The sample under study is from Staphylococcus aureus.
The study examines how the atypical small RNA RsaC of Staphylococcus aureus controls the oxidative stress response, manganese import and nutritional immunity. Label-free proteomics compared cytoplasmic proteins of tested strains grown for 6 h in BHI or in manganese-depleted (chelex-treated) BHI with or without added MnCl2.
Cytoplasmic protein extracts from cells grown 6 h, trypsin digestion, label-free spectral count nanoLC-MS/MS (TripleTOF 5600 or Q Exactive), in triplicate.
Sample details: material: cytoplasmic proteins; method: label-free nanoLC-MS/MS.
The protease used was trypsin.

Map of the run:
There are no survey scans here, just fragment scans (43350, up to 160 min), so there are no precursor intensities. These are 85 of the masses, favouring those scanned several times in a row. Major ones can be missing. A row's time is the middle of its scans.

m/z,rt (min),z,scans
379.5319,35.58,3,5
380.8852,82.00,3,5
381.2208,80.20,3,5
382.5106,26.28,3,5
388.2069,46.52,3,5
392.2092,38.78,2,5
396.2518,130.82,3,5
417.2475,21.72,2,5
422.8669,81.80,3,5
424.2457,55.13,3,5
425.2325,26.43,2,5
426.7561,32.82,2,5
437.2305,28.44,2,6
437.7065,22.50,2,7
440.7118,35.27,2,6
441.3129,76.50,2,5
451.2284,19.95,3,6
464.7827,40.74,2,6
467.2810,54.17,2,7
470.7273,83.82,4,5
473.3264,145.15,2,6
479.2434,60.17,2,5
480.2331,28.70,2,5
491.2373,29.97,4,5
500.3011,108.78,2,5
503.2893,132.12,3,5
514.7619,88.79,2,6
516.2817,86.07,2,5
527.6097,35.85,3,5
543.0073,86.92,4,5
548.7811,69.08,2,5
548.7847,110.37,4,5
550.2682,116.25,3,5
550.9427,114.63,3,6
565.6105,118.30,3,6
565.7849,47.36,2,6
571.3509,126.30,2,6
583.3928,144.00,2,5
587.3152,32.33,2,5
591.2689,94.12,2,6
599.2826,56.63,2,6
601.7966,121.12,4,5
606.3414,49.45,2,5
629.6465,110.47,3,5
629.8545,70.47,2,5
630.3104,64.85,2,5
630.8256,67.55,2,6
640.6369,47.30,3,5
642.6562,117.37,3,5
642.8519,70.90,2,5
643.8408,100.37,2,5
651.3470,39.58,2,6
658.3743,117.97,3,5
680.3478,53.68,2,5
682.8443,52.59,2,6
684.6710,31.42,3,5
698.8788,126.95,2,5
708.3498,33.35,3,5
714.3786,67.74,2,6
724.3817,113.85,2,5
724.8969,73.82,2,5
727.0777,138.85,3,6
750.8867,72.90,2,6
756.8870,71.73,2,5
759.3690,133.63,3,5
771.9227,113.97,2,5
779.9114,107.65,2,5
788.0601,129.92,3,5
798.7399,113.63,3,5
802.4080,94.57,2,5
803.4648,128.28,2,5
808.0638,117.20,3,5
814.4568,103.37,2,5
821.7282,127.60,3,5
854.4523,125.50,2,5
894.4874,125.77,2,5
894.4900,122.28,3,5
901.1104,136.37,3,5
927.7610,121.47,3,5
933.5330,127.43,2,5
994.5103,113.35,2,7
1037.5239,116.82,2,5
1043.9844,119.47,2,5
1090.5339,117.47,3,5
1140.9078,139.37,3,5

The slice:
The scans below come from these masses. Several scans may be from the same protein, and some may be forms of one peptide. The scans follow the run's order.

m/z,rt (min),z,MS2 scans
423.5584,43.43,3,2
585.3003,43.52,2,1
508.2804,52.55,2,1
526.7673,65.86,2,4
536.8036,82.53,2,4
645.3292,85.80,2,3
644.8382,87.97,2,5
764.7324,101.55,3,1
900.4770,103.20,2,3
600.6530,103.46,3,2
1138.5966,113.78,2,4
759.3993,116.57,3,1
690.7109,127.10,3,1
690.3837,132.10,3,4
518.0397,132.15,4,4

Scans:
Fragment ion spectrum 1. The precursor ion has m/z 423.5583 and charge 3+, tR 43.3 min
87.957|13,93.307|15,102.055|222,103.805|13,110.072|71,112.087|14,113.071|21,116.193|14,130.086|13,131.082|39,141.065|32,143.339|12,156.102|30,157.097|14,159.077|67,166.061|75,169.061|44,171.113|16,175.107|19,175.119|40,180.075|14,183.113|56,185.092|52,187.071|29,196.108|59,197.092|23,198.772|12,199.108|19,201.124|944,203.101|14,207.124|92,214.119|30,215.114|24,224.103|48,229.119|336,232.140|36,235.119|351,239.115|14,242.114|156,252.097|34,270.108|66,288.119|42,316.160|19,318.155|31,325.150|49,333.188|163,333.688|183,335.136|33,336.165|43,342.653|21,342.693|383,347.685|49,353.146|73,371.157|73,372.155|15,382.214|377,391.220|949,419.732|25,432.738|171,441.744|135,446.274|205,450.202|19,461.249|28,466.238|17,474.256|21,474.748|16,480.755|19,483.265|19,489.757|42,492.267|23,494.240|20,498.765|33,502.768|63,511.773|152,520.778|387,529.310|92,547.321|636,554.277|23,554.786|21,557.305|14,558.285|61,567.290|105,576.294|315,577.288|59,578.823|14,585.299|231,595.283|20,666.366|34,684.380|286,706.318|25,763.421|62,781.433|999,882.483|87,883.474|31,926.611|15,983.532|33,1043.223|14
Assigned peaks:
imm E	102.055
imm H	110.072
imm R-NH3	112.087
int(GT-CO)	131.082
int(GT-H2O)	141.065
int(GT)	159.077
int(EG-H2O)	169.061
int(TP-CO)	171.113
int(TT-CO)	175.107
y(1)	175.119
int(TT-H2O)	185.092
int(EG)	187.071
int(TP)	199.108
a(2)	201.124
int(TT)	203.101
int(PH-CO)	207.124
y(2)-NH3	215.114
b(2)	229.119
y(2)	232.140
int(PH)	235.119
int(HT)	239.115
int(EGT-H2O)	270.108
int(EGT)	288.119
y(3)-NH3	316.160
int(TPH-H2O)	318.155
y(3)	333.188
y(6)-H2O^2	333.688
int(TPH)	336.165
y(6)^2	342.693
y(7)-H2O^2	382.214
y(7)^2	391.220
y(8)-H2O^2	432.738
y(8)^2	441.744
y(4)	446.274
y(9)-H2O^2	483.265
y(9)^2	492.267
y(10)-H2O^2	511.773
y(10)^2	520.778
y(5)-H2O	529.310
y(5)	547.321
y(11)-H2O^2	576.294
y(6)-H2O	666.366
y(6)	684.380
y(7)-H2O	763.421
y(7)	781.433
y(8)	882.483
y(9)	983.532
Suggested sequence: VEGTTPHTITGR (prob. 99%)

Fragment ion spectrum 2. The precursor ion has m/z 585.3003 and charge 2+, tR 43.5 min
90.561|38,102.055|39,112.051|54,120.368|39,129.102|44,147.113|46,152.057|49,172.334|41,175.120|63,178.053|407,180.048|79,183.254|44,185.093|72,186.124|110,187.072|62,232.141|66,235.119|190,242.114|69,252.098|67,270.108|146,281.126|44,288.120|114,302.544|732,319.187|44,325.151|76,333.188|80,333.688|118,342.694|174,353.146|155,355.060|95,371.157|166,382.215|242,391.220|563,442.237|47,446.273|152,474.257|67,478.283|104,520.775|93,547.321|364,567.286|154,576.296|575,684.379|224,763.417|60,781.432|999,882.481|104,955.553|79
Against scan 1, the neutral mass is about 99.07 Da lighter. Recurring here: scan 1's y(4), y(5), y(6), y(6)^2, y(7), y(7)^2, y(8) and y(10)^2.
Assigned peaks:
a(1)	102.055
y(1)	175.120
b(2)	187.072
y(2)	232.141
int(PH)	235.119
b(3)-H2O	270.108
b(3)	288.120
y(3)	333.188
y(6)-H2O^2	333.688
y(6)^2	342.694
b(4)-H2O	371.157
y(7)-H2O^2	382.215
y(7)^2	391.220
y(4)	446.273
y(10)^2	520.775
y(5)	547.321
precursor-H2O^2	576.296
y(6)	684.379
y(7)-H2O	763.417
y(7)	781.432
y(8)	882.481
Suggested sequence: EGTTPHTITGR (prob. 99%)

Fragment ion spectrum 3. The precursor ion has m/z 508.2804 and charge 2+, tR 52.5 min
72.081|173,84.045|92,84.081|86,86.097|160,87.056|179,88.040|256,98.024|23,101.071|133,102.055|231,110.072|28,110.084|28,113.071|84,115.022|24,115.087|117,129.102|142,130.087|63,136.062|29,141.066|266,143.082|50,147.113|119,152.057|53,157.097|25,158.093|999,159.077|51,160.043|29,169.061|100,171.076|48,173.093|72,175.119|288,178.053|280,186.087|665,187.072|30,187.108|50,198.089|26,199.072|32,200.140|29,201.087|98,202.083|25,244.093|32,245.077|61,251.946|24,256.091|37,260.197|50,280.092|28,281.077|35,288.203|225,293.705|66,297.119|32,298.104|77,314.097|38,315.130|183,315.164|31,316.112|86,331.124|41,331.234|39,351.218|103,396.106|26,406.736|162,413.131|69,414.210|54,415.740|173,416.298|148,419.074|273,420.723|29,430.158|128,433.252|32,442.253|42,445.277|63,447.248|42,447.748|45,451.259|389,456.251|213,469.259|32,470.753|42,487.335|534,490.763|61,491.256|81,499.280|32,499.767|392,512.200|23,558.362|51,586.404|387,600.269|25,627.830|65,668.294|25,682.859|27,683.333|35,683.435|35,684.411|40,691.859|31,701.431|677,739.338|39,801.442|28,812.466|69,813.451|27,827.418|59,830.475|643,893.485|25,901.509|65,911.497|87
Assigned peaks:
imm V	72.081
imm E-H2O	84.045
imm K-NH3	84.081
imm L/I	86.097
a(1)	87.056
imm D	88.040
imm E	102.055
a(2)	158.093
b(2)-NH3	169.061
int(AE-CO)	173.093
y(1)	175.119
b(2)	186.087
int(AK)	200.140
int(AE)	201.087
int(ED)	245.077
y(2)	288.203
y(5)^2	293.705
b(3)-H2O	297.119
b(3)-NH3	298.104
b(3)	315.130
int(AED)	316.112
y(6)^2	351.218
y(7)-H2O^2	406.736
b(4)-NH3	413.131
y(7)^2	415.740
y(3)	416.298
b(4)	430.158
y(8)-H2O^2	442.253
y(8)^2	451.259
y(4)	487.335
precursor-H2O^2	499.280
precursor-NH3^2	499.767
b(5)-NH3	512.200
y(5)	586.404
y(6)	701.431
y(7)-H2O	812.466
y(7)-NH3	813.451
y(7)	830.475
y(8)	901.509
Suggested sequence: NAEDVAKLR (prob. 99%)

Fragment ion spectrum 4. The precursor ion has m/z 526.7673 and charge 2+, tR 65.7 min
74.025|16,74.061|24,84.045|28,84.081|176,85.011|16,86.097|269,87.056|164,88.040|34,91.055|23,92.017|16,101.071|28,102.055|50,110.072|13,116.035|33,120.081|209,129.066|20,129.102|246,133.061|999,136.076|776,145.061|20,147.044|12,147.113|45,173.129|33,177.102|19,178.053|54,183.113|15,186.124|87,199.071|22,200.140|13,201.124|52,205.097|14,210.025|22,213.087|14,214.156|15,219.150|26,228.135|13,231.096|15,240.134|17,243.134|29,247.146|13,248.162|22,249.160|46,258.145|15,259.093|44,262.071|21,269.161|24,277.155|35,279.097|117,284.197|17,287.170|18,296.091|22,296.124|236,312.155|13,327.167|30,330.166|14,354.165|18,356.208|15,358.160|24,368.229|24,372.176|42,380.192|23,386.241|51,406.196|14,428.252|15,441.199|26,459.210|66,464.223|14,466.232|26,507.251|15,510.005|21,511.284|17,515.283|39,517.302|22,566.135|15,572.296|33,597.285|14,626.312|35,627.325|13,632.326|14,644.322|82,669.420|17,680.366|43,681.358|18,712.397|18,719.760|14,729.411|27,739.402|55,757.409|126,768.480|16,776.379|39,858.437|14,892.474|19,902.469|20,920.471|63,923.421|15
Assigned peaks:
imm T	74.061
imm E-H2O	84.045
imm K-NH3	84.081
imm L/I	86.097
imm N	87.056
imm E	102.055
y(1)-NH3	116.035
y(1)	133.061
imm Y	136.076
int(TV-CO)	173.129
int(TV-H2O)	183.113
b(2)	186.124
int(TV)	201.124
int(EE-CO)	231.096
int(EL)	243.134
int(LY-CO)	249.160
b(5)^2	258.145
int(EE)	259.093
b(3)-H2O	269.161
int(LY)	277.155
y(2)-NH3	279.097
b(3)	287.170
y(2)	296.124
int(TVE-H2O)	312.155
int(TVE)	330.166
int(EEL-H2O)	354.165
int(VEE)	358.160
b(4)-H2O	368.229
int(EEL)	372.176
b(4)	386.241
int(ELY)	406.196
int(TVEE)	459.210
b(5)	515.283
b(6)-H2O	626.312
b(6)	644.322
a(7)	729.411
b(7)-H2O	739.402
b(7)	757.409
a(8)	892.474
b(8)-H2O	902.469
b(8)	920.471
Suggested sequence: GKTVEELYN (prob. 99%)

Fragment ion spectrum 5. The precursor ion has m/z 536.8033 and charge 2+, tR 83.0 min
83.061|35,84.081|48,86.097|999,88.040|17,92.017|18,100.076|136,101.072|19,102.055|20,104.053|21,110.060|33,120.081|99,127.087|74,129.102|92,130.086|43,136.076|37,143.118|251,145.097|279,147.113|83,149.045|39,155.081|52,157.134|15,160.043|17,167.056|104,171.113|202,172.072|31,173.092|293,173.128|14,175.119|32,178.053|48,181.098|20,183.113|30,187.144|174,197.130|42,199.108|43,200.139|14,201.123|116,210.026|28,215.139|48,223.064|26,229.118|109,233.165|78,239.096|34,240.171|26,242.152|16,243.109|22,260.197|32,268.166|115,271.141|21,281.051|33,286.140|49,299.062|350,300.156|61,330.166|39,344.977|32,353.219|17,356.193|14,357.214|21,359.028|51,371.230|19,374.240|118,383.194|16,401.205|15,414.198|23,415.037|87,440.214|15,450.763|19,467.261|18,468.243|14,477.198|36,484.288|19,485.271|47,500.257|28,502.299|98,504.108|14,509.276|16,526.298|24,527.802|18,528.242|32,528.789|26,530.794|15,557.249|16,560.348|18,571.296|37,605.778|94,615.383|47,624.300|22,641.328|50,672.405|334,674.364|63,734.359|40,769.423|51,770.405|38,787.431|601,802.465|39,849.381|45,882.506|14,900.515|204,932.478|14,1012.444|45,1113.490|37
Assigned peaks:
imm K-NH3	84.081
imm L/I	86.097
imm D	88.040
imm Q	101.072
y(1)-H2O	129.102
y(1)-NH3	130.086
int(GL-CO)	143.118
a(2)	145.097
y(1)	147.113
b(2)-H2O	155.081
int(GL)	171.113
b(2)	173.092
int(TI-CO)	187.144
int(TI-H2O)	197.130
int(ID-CO)	201.123
int(TI)	215.139
int(ID)	229.118
int(LQ)	242.152
int(QN)	243.109
y(2)	260.197
b(3)-H2O	268.166
int(IDG)	286.140
int(TID)	330.166
int(LQN)	356.193
y(3)-NH3	357.214
y(3)	374.240
b(4)-H2O	383.194
b(4)	401.205
int(DGLQ)	414.198
b(5)-H2O	440.214
y(8)^2	450.763
y(4)-H2O	484.288
y(4)-NH3	485.271
y(4)	502.299
precursor-H2O^2	527.802
y(5)	615.383
y(6)	672.405
y(7)-H2O	769.423
y(7)-NH3	770.405
y(7)	787.431
y(8)-H2O	882.506
y(8)	900.515
Suggested sequence: ATIDGLQNLK (prob. 99%)

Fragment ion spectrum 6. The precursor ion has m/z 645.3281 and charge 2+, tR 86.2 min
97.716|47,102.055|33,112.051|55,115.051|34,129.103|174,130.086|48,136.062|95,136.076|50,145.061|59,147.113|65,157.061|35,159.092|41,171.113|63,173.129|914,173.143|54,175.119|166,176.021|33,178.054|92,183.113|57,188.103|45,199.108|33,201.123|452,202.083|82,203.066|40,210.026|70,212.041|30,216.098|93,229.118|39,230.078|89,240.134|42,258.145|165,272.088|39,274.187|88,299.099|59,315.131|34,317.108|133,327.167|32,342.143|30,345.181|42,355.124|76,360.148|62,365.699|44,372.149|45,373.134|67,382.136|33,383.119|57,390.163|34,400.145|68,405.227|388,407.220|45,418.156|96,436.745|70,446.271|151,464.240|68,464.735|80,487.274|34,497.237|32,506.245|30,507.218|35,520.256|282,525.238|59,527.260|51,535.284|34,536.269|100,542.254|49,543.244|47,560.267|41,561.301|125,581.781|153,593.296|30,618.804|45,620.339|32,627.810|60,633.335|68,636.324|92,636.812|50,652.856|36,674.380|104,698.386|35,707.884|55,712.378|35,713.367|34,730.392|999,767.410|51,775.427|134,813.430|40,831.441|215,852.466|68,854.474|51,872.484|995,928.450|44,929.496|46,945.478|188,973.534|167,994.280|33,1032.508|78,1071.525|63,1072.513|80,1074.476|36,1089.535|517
Assigned peaks:
int(GS)	145.061
int(LG)	171.113
a(2)	173.129
y(1)	175.119
b(2)-H2O	183.113
int(NT-CO)	188.103
int(TP)	199.108
b(2)	201.123
int(SN)	202.083
int(NT)	216.098
int(IN[Deamidated])	229.118
b(3)-H2O	240.134
b(3)	258.145
y(2)	274.187
b(4)-H2O	327.167
b(4)	345.181
y(6)^2	365.699
y(3)	405.227
y(7)-H2O^2	407.220
y(8)-H2O^2	464.240
y(8)-NH3^2	464.735
y(4)	520.256
y(10)-H2O^2	536.269
b(6)-H2O	542.254
b(6)-NH3	543.244
b(6)	560.267
y(11)-NH3^2	593.296
y(5)	633.335
precursor-H2O^2	636.324
precursor-NH3^2	636.812
y(6)-NH3	713.367
y(6)	730.392
y(7)-H2O	813.430
y(7)	831.441
y(8)-NH3	928.450
y(8)	945.478
y(9)	1032.508
y(10)-H2O	1071.525
y(10)-NH3	1072.513
y(10)	1089.535
Suggested sequence: SLGSNTPIN[Deamidated]MVR (prob. 99%)

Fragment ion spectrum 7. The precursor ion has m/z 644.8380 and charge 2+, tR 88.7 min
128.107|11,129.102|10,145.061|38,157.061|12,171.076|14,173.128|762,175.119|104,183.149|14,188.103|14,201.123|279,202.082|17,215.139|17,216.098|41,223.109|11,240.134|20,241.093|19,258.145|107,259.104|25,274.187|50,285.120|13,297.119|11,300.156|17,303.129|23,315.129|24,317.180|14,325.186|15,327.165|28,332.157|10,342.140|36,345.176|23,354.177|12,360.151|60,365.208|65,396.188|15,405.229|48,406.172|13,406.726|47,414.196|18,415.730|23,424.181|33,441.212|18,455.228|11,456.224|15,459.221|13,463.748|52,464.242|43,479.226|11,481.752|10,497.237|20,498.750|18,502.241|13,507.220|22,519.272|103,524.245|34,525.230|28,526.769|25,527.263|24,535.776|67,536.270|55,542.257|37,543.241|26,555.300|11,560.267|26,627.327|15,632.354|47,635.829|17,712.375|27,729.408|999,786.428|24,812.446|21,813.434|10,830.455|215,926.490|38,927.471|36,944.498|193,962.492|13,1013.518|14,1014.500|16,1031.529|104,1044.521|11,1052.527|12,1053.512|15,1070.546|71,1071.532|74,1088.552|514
Against scan 6, the neutral mass is about 0.98 Da lighter. Recurring here: that scan's b(2), b(3), b(4), b(6), y(1), y(2) and y(3). Moved by the same mass, divided by the ion's charge: scan 6's y(4) to 519.272, y(5) to 632.354, y(6) to 729.408, y(6)^2 to 365.208, y(7) to 830.455.
Assigned peaks:
int(GS)	145.061
a(2)	173.128
y(1)	175.119
int(NT-CO)	188.103
b(2)	201.123
int(SN)	202.082
int(NT)	216.098
b(3)-H2O	240.134
int(GSN-H2O)	241.093
b(3)	258.145
int(GSN)	259.104
y(2)	274.187
int(SNT-H2O)	285.120
int(SNT)	303.129
a(4)	317.180
int(PIN)	325.186
b(4)-H2O	327.165
b(4)	345.176
int(GSNT)	360.151
y(6)^2	365.208
y(3)	405.229
y(7)-H2O^2	406.726
y(7)^2	415.730
b(5)-H2O	441.212
int(PINM)	456.224
b(5)	459.221
y(8)-H2O^2	463.748
y(8)-NH3^2	464.242
y(4)-NH3	502.241
y(4)	519.272
y(10)-H2O^2	535.776
y(10)-NH3^2	536.270
b(6)-H2O	542.257
b(6)-NH3	543.241
b(6)	560.267
y(5)	632.354
precursor-H2O^2	635.829
y(6)-NH3	712.375
y(6)	729.408
y(7)-H2O	812.446
y(7)-NH3	813.434
y(7)	830.455
y(8)-H2O	926.490
y(8)-NH3	927.471
y(8)	944.498
y(9)-H2O	1013.518
y(9)-NH3	1014.500
y(9)	1031.529
y(10)-H2O	1070.546
y(10)-NH3	1071.532
y(10)	1088.552
Suggested sequence: SLGSNTPINMVR (prob. 99%)

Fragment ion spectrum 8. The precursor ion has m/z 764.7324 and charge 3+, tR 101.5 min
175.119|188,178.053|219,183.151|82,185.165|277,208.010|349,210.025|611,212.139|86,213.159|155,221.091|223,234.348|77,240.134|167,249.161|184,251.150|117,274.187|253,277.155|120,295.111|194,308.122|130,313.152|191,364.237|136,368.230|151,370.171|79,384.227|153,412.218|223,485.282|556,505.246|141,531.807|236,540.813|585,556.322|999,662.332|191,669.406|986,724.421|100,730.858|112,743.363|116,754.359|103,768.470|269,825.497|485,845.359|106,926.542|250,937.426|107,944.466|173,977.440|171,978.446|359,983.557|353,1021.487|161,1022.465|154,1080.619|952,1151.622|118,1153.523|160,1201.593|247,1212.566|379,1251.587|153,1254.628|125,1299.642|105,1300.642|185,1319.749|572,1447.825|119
Assigned peaks:
y(1)	175.119
int(VI-CO)	185.165
int(VI)	213.159
b(2)	221.091
int(PAA)	240.134
y(2)	274.187
int(FM[Oxidation])	295.111
b(3)	308.122
int(PGTG)	313.152
int(KPAA)	368.230
int(PGTGV)	412.218
y(5)	485.282
y(12)-H2O^2	531.807
y(12)^2	540.813
y(6)	556.322
y(7)	669.406
y(16)^2	724.421
b(16)-NH3^2	754.359
y(8)	768.470
y(9)	825.497
b(8)	845.359
y(10)	926.542
y(11)	983.557
y(12)	1080.619
b(12)	1212.566
y(15)	1319.749
y(16)	1447.825
Suggested sequence: YGSGSVFM[Oxidation]KPAAPGTGVIAGGPVR (prob. 99%)

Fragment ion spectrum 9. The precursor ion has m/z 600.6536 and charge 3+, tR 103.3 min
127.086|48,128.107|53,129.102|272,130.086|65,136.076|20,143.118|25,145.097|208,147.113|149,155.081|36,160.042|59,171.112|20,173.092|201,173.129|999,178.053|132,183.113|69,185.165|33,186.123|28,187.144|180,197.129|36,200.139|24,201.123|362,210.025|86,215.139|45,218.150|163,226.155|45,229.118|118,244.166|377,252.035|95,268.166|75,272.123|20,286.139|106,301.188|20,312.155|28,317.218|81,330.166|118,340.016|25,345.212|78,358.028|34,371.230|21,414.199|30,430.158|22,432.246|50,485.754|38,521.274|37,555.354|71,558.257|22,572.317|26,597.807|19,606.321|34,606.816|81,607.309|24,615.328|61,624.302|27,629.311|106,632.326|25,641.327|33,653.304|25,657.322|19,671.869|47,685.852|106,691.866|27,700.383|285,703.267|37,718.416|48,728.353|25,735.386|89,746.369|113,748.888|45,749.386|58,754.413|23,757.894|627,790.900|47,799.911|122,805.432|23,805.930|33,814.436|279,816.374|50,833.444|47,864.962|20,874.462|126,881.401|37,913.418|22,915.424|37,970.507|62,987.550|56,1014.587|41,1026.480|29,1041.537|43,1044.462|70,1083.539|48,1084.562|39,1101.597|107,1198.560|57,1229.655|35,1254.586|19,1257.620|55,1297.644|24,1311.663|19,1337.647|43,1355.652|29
Compared with scan 5, this peptide measures about 727.35 Da heavier. Recurring here: scan 5's b(2) and y(1). Moved by the same mass, divided by the ion's charge: that scan's y(2) to 987.550 (y(9) here), y(3) to 1101.597 (y(10) here), y(4) to 1229.655 (y(11) here), y(8)^2 to 814.436 (y(15)^2 here).
Assigned peaks:
y(1)-H2O	129.102
y(1)-NH3	130.086
int(GL-CO)	143.118
a(2)	145.097
y(1)	147.113
b(2)-H2O	155.081
int(GL)	171.112
b(2)	173.092
int(TI-CO)	187.144
int(TI-H2O)	197.129
y(2)-H2O	200.139
y(2)-NH3	201.123
int(TI)	215.139
y(2)	218.150
int(ID)	229.118
b(3)-H2O	268.166
int(IDG)	286.139
int(TID-H2O)	312.155
y(3)	317.218
int(TID)	330.166
int(DGLQ)	414.199
int(NAED)	430.158
y(4)	432.246
y(11)-H2O^2	606.321
y(11)-NH3^2	606.816
y(11)^2	615.328
y(6)	632.326
y(12)^2	671.869
y(13)-NH3^2	691.866
y(13)^2	700.383
y(7)-H2O	728.353
y(7)	746.369
y(14)-H2O^2	748.888
y(14)-NH3^2	749.386
y(14)^2	757.894
y(15)-H2O^2	805.432
y(15)-NH3^2	805.930
y(15)^2	814.436
y(16)^2	864.962
y(8)	874.462
y(9)	987.550
y(10)-NH3	1084.562
y(10)	1101.597
y(11)	1229.655
Suggested sequence: ATIDGLQNLKNAEDVAK (prob. 99%)

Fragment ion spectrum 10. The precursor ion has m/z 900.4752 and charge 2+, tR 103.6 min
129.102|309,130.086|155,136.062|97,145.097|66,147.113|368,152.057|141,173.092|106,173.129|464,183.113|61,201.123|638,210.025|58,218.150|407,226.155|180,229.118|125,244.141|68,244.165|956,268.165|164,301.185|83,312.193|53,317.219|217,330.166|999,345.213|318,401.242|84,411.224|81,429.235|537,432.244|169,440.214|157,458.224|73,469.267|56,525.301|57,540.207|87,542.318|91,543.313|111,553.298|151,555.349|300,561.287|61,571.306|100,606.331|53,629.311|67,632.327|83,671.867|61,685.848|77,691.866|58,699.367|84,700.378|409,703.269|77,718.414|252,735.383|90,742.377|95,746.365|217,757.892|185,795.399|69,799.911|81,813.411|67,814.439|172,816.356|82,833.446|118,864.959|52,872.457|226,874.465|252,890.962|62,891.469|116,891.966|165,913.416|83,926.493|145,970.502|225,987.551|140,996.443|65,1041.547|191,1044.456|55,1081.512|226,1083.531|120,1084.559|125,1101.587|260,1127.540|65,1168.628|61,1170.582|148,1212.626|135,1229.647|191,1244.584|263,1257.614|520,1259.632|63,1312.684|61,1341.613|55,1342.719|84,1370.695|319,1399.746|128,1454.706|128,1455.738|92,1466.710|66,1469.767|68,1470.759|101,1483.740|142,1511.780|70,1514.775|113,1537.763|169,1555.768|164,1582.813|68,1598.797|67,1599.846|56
The same neutral mass as scan 9, at another charge and at about the same time. Recurring here: that scan's y(9), y(10), y(11), y(12)^2, y(13)^2, y(14)^2, y(15)^2 and y(16)^2.
Assigned peaks:
y(1)-H2O	129.102
y(1)-NH3	130.086
a(2)	145.097
y(1)	147.113
b(2)	173.092
y(2)-NH3	201.123
y(2)	218.150
int(ID)	229.118
b(3)-H2O	268.165
y(3)	317.219
y(4)	432.244
b(5)-H2O	440.214
b(5)	458.224
a(6)	543.313
b(6)-H2O	553.298
y(5)	561.287
b(6)	571.306
y(11)-H2O^2	606.331
y(6)	632.327
y(12)^2	671.867
y(13)-NH3^2	691.866
b(7)	699.367
y(13)^2	700.378
b(14)^2	742.377
y(7)	746.365
y(14)^2	757.892
b(8)-H2O	795.399
b(8)	813.411
y(15)^2	814.439
y(16)^2	864.959
y(8)	874.465
precursor-H2O^2	891.469
precursor-NH3^2	891.966
b(9)	926.493
y(9)	987.551
y(10)-NH3	1084.559
y(10)	1101.587
b(11)	1168.628
y(11)-NH3	1212.626
y(11)	1229.647
y(12)	1342.719
y(13)	1399.746
a(14)	1455.738
b(14)-NH3	1466.710
b(14)	1483.740
y(14)	1514.775
b(15)	1582.813
Suggested sequence: ATIDGLQNLKNAEDVAK (prob. 99%)
Probable co-eluting peptide: SIEVISEAHDYPITPK [z=2] - y(2) 244.165, b(3) 330.166, y(3) 345.213, b(4) 429.235, b(5) 542.318, y(5) 555.349, y(6) 718.414, y(8) 970.502, b(10) 1081.512, y(10) 1170.582, b(11) 1244.584, y(11) 1257.614, y(12) 1370.695, b(13) 1454.706, y(13) 1469.767, b(14) 1555.768, y(14) 1598.797

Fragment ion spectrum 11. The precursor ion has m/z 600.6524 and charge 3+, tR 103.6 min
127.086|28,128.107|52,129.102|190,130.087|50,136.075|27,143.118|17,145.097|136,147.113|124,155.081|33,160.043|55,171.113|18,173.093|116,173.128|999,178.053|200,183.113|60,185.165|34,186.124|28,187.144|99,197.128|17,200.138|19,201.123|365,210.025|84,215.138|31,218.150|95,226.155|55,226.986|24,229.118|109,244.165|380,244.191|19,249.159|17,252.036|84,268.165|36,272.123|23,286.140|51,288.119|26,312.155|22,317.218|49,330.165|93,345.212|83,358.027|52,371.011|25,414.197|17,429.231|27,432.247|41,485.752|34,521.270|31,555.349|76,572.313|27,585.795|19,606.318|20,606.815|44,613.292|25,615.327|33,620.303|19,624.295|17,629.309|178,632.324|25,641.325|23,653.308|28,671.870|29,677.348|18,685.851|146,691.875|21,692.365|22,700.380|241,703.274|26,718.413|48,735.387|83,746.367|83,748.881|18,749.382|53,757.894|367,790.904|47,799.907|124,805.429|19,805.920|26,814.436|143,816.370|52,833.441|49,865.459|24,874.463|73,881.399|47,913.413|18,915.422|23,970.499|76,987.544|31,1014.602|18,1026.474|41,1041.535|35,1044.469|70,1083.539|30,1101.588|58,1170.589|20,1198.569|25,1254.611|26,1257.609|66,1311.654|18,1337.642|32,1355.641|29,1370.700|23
Same neutral mass as scan 10, at another charge and at about the same time. The peaks in common include scan 10's y(7), y(8), y(9), y(10), y(12)^2, y(13)^2, y(14)^2 and y(15)^2.
Assigned peaks:
y(1)-H2O	129.102
y(1)-NH3	130.087
a(2)	145.097
y(1)	147.113
b(2)-H2O	155.081
b(2)	173.093
y(2)-H2O	200.138
y(2)-NH3	201.123
y(2)	218.150
b(3)-H2O	268.165
int(IDG)	286.140
y(3)	317.218
int(DGLQ)	414.197
y(4)	432.247
y(11)-H2O^2	606.318
y(11)-NH3^2	606.815
y(11)^2	615.327
y(6)	632.324
y(12)^2	671.870
y(13)^2	700.380
y(7)	746.367
y(14)-NH3^2	749.382
y(14)^2	757.894
y(15)-H2O^2	805.429
y(15)-NH3^2	805.920
y(15)^2	814.436
y(8)	874.463
y(9)	987.544
y(10)	1101.588
Suggested sequence: ATIDGLQNLKNAEDVAK (prob. 99%)
Probable co-eluting peptide: SIEVISEAHDYPITPK [z=3] - y(2) 244.165, b(3) 330.165, y(3) 345.212, b(4) 429.231, y(5) 555.349, y(6) 718.413, y(7) 833.441, y(8) 970.499, y(9) 1041.535, y(11) 1257.609, y(12) 1370.700

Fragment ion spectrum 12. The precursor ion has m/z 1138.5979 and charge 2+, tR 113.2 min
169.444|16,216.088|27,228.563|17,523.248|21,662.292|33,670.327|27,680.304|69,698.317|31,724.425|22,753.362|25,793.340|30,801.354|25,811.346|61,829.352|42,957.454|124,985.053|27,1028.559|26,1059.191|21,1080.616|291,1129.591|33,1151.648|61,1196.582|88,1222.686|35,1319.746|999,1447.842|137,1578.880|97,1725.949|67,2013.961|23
Relative to scan 8, the neutral mass is about 15.99 Da lighter. The peaks in common include scan 8's y(12), y(15), y(16) and y(16)^2. Shifted by that mass: that scan's b(8) to 829.352, b(12) to 1196.582.
Assigned peaks:
b(7)-H2O	680.304
b(7)	698.317
y(16)^2	724.425
b(8)-H2O	811.346
b(8)	829.352
b(9)	957.454
y(22)^2	1028.559
y(12)	1080.616
precursor-H2O^2	1129.591
y(13)	1151.648
b(12)	1196.582
y(14)	1222.686
y(15)	1319.746
y(16)	1447.842
y(17)	1578.880
y(18)	1725.949
Suggested sequence: YGSGSVFMKPAAPGTGVIAGGPVR (prob. 90%)

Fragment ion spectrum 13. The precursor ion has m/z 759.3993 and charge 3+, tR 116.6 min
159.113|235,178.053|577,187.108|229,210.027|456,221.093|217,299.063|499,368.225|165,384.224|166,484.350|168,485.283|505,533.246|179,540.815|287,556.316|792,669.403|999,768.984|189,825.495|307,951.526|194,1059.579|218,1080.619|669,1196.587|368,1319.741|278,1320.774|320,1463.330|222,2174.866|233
Same neutral mass as scan 12, at another charge, but 3 min later. The peaks in common include that scan's b(12), y(12) and y(15).
Assigned peaks:
int(SV-CO)	159.113
int(SV)	187.108
b(2)	221.093
y(5)	485.283
b(6)-H2O	533.246
y(12)^2	540.815
y(6)	556.316
y(7)	669.403
y(9)	825.495
y(12)	1080.619
b(12)	1196.587
y(15)	1319.741
Suggested sequence: YGSGSVFMKPAAPGTGVIAGGPVR (prob. 90%)

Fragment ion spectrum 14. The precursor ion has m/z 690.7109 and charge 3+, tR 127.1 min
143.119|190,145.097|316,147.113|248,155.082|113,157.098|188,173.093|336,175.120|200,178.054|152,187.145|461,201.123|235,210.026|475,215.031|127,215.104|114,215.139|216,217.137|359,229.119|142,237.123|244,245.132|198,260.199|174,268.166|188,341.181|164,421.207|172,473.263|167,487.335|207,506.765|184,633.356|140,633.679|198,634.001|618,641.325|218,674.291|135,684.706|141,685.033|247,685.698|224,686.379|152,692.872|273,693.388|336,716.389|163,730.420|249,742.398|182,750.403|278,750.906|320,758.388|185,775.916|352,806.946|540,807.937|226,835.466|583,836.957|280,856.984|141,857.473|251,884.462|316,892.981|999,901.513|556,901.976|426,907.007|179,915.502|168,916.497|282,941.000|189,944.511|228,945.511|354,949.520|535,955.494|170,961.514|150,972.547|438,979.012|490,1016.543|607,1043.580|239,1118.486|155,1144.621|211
Against scan 9, this peptide measures about 270.17 Da heavier. Shared peaks include scan 9's b(2). Moved by the same mass, divided by the ion's charge: scan 9's y(7) to 1016.543 (y(9) here), y(8) to 1144.621 (y(10) here), y(11)^2 to 750.403 (y(13)^2 here), y(12)^2 to 806.946 (y(14)^2 here), y(13)^2 to 835.466 (y(15)^2 here).
Assigned peaks:
a(2)	145.097
b(2)-H2O	155.082
b(2)	173.093
y(1)	175.120
b(3)-H2O	268.166
y(4)	487.335
precursor-H2O^3	684.706
precursor-NH3^3	685.033
y(12)^2	686.379
y(13)^2	750.403
y(13)^2 13C	750.906
y(14)^2	806.946
y(15)^2	835.466
y(16)-NH3^2	884.462
y(16)^2	892.981
y(8)	901.513
y(17)-NH3^2	941.000
y(17)^2	949.520
y(9)	1016.543
y(10)	1144.621
Suggested sequence: ATIDGLQNLKN[Deamidated]AEDVAKLR (prob. 98%)

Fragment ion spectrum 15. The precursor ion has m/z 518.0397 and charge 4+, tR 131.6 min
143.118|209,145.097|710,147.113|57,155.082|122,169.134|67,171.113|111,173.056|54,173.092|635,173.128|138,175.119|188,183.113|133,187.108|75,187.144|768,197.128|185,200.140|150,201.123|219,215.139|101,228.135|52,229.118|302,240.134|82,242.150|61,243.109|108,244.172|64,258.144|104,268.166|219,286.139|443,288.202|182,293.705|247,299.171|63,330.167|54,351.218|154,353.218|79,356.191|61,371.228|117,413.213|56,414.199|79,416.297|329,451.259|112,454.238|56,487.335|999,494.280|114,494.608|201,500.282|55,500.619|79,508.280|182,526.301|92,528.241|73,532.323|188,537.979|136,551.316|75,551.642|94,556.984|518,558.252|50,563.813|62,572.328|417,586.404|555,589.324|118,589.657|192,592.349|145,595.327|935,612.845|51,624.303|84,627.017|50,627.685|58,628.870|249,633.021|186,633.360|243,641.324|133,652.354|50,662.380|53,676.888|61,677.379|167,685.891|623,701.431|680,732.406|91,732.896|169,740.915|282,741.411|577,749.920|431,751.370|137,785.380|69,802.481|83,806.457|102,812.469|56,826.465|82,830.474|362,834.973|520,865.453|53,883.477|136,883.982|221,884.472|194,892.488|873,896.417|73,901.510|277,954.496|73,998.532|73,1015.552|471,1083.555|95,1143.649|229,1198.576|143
Compared with scan 14, the neutral mass is about 0.98 Da lighter. Recurring here: that scan's b(2), y(1), y(4) and y(8). Moved by the same mass, divided by the ion's charge: that scan's y(9) to 1015.552, y(10) to 1143.649, y(12)^2 to 685.891, y(13)^2 to 749.920, y(14)^2 to 806.457.
Assigned peaks:
int(GL-CO)	143.118
a(2)	145.097
b(2)-H2O	155.082
int(GL)	171.113
int(DG)	173.056
b(2)	173.092
y(1)	175.119
int(TI-CO)	187.144
int(TI-H2O)	197.128
y(3)-NH3^2	200.140
int(ID-CO)	201.123
int(TI)	215.139
int(NL)	228.135
int(ID)	229.118
int(LQ)	242.150
int(QN)	243.109
y(4)^2	244.172
b(3)-H2O	268.166
int(IDG)	286.139
y(2)	288.202
y(5)^2	293.705
int(GLQ)	299.171
int(TID)	330.167
y(6)^2	351.218
int(LQN)	356.191
int(GLQN)	413.213
int(DGLQ)	414.199
y(3)	416.297
y(8)^2	451.259
y(4)	487.335
y(13)^3	500.282
y(13)^3 13C	500.619
y(9)^2	508.280
y(14)^3	537.979
y(15)^3	556.984
y(10)-NH3^2	563.813
y(10)^2	572.328
y(5)	586.404
y(16)^3	595.327
y(11)^2	628.870
y(17)^3	633.021
y(17)^3 13C	633.360
y(12)-H2O^2	676.888
y(12)-NH3^2	677.379
y(12)^2	685.891
y(6)	701.431
y(13)-H2O^2	740.915
y(13)-NH3^2	741.411
y(13)^2	749.920
y(14)^2	806.457
y(7)-H2O	812.469
y(15)-NH3^2	826.465
y(7)	830.474
y(15)^2	834.973
y(16)-H2O^2	883.477
y(16)-H2O^2 13C	883.982
y(16)^2	892.488
y(8)	901.510
y(9)-NH3	998.532
y(9)	1015.552
y(10)	1143.649
Suggested sequence: ATIDGLQNLKNAEDVAKLR (prob. 99%)

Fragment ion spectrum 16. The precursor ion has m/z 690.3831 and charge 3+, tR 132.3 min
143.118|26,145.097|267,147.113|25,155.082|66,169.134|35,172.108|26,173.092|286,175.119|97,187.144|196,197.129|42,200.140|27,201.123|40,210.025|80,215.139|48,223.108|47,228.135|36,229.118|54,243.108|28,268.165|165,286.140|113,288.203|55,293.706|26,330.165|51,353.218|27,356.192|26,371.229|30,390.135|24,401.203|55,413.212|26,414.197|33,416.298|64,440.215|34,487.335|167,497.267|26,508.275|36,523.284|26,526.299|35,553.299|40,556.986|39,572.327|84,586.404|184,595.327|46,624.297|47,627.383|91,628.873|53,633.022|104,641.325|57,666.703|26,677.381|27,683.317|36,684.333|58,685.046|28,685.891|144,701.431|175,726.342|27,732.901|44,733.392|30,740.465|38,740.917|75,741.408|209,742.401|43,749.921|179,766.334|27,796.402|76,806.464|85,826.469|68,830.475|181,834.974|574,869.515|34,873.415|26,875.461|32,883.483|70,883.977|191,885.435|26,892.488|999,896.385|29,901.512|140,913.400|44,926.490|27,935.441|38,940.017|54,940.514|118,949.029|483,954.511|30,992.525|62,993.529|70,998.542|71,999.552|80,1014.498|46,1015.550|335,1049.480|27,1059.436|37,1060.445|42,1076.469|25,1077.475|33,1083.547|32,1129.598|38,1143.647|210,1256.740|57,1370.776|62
Same neutral mass as scan 15, in a different charge state. The peaks in common include scan 15's y(11)^2, y(12)^2, y(13)^2, y(14)^2, y(15)^2, y(16)^2, y(16)^3 and y(17)^3.
Assigned peaks:
a(2)	145.097
b(2)-H2O	155.082
b(2)	173.092
y(1)	175.119
int(TI-CO)	187.144
int(TI-H2O)	197.129
y(3)-NH3^2	200.140
int(ID-CO)	201.123
int(TI)	215.139
int(NL)	228.135
int(ID)	229.118
int(QN)	243.108
b(3)-H2O	268.165
int(IDG)	286.140
y(2)	288.203
y(5)^2	293.706
int(TID)	330.165
int(LQN)	356.192
b(4)	401.203
int(GLQN)	413.212
int(DGLQ)	414.197
y(3)	416.298
b(5)-H2O	440.215
y(4)	487.335
b(6)-H2O	553.299
y(10)^2	572.327
y(5)	586.404
y(16)^3	595.327
y(11)^2	628.873
y(17)^3	633.022
y(18)^3	666.703
y(12)-NH3^2	677.381
y(12)^2	685.891
y(6)	701.431
y(13)-H2O^2	740.917
y(13)-NH3^2	741.408
y(13)^2	749.921
y(14)^2	806.464
y(15)-NH3^2	826.469
y(7)	830.475
y(15)^2	834.974
y(16)-NH3^2	883.977
y(16)^2	892.488
y(8)	901.512
b(9)	926.490
y(17)-H2O^2	940.017
y(17)-NH3^2	940.514
y(17)^2	949.029
y(18)^2	999.552
y(9)	1015.550
y(10)	1143.647
y(11)	1256.740
y(12)	1370.776
Suggested sequence: ATIDGLQNLKNAEDVAKLR (prob. 99%)

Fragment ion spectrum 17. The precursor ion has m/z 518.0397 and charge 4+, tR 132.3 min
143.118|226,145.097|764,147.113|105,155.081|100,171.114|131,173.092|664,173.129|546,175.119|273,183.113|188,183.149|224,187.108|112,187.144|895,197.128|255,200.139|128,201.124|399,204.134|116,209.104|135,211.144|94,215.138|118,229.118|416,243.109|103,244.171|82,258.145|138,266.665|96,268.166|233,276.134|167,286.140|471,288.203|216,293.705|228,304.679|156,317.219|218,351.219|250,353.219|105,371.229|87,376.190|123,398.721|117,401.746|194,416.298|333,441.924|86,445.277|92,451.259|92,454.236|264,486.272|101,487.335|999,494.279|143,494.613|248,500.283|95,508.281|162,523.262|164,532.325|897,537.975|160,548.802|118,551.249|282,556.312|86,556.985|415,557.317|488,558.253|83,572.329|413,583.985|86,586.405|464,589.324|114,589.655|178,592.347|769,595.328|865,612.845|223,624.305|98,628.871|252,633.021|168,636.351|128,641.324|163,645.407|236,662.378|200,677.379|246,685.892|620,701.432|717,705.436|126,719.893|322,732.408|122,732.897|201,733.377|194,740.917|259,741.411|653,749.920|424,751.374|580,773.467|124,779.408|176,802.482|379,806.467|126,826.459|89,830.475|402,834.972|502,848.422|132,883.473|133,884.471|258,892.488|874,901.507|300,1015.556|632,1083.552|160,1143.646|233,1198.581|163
The same precursor as scan 15. The peaks in common include scan 15's y(13)^3, y(14)^2, y(14)^3, y(15)^2, y(15)^3, y(16)^2, y(16)^3 and y(17)^3.
Assigned peaks:
int(GL-CO)	143.118
a(2)	145.097
b(2)-H2O	155.081
int(GL)	171.114
b(2)	173.092
y(1)	175.119
int(TI-CO)	187.144
int(TI-H2O)	197.128
y(3)-NH3^2	200.139
int(ID-CO)	201.124
int(TI)	215.138
int(ID)	229.118
int(QN)	243.109
y(4)^2	244.171
b(3)-H2O	268.166
int(IDG)	286.140
y(2)	288.203
y(5)^2	293.705
y(6)^2	351.219
y(3)	416.298
y(8)^2	451.259
y(4)	487.335
y(13)^3	500.283
y(9)^2	508.281
y(14)^3	537.975
y(15)^3	556.985
y(15)^3 13C	557.317
y(10)^2	572.329
y(5)	586.405
y(16)^3	595.328
y(11)^2	628.871
y(17)^3	633.021
y(12)-NH3^2	677.379
y(12)^2	685.892
y(6)	701.432
y(13)-H2O^2	740.917
y(13)-NH3^2	741.411
y(13)^2	749.920
y(14)^2	806.467
y(15)-NH3^2	826.459
y(7)	830.475
y(15)^2	834.972
y(16)^2	892.488
y(8)	901.507
y(9)	1015.556
y(10)	1143.646
Suggested sequence: ATIDGLQNLKNAEDVAKLR (prob. 99%)

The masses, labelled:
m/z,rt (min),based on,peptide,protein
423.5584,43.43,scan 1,VEGTTPHTITGR,rpsE
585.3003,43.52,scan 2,EGTTPHTITGR,rpsE
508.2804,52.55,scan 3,NAEDVAKLR,rpsE
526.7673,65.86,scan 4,GKTVEELYN,rpsE
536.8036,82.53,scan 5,ATIDGLQNLK,rpsE
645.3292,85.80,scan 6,SLGSNTPIN[Deamidated]MVR,rpsE
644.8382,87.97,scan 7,SLGSNTPINMVR,rpsE
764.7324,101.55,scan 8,YGSGSVFM[Oxidation]KPAAPGTGVIAGGPVR,rpsE
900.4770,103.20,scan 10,ATIDGLQNLKNAEDVAK,rpsE
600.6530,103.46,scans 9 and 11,ATIDGLQNLKNAEDVAK,rpsE
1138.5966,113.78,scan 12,YGSGSVFMKPAAPGTGVIAGGPVR,rpsE
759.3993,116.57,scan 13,YGSGSVFMKPAAPGTGVIAGGPVR,rpsE
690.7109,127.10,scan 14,ATIDGLQNLKN[Deamidated]AEDVAKLR,rpsE
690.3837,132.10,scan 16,ATIDGLQNLKNAEDVAKLR,rpsE
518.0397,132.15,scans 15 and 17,ATIDGLQNLKNAEDVAKLR,rpsE

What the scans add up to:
- Scans 1, 2, 3, 4, 5, 6, 7, 8, 9, 10, 11, 12, 13, 14, 15, 16 and 17: 9 peptides of Small ribosomal subunit protein uS5 (rpsE, P66578). These scans cover residues 77-112 and 127-166 of its 166 residues.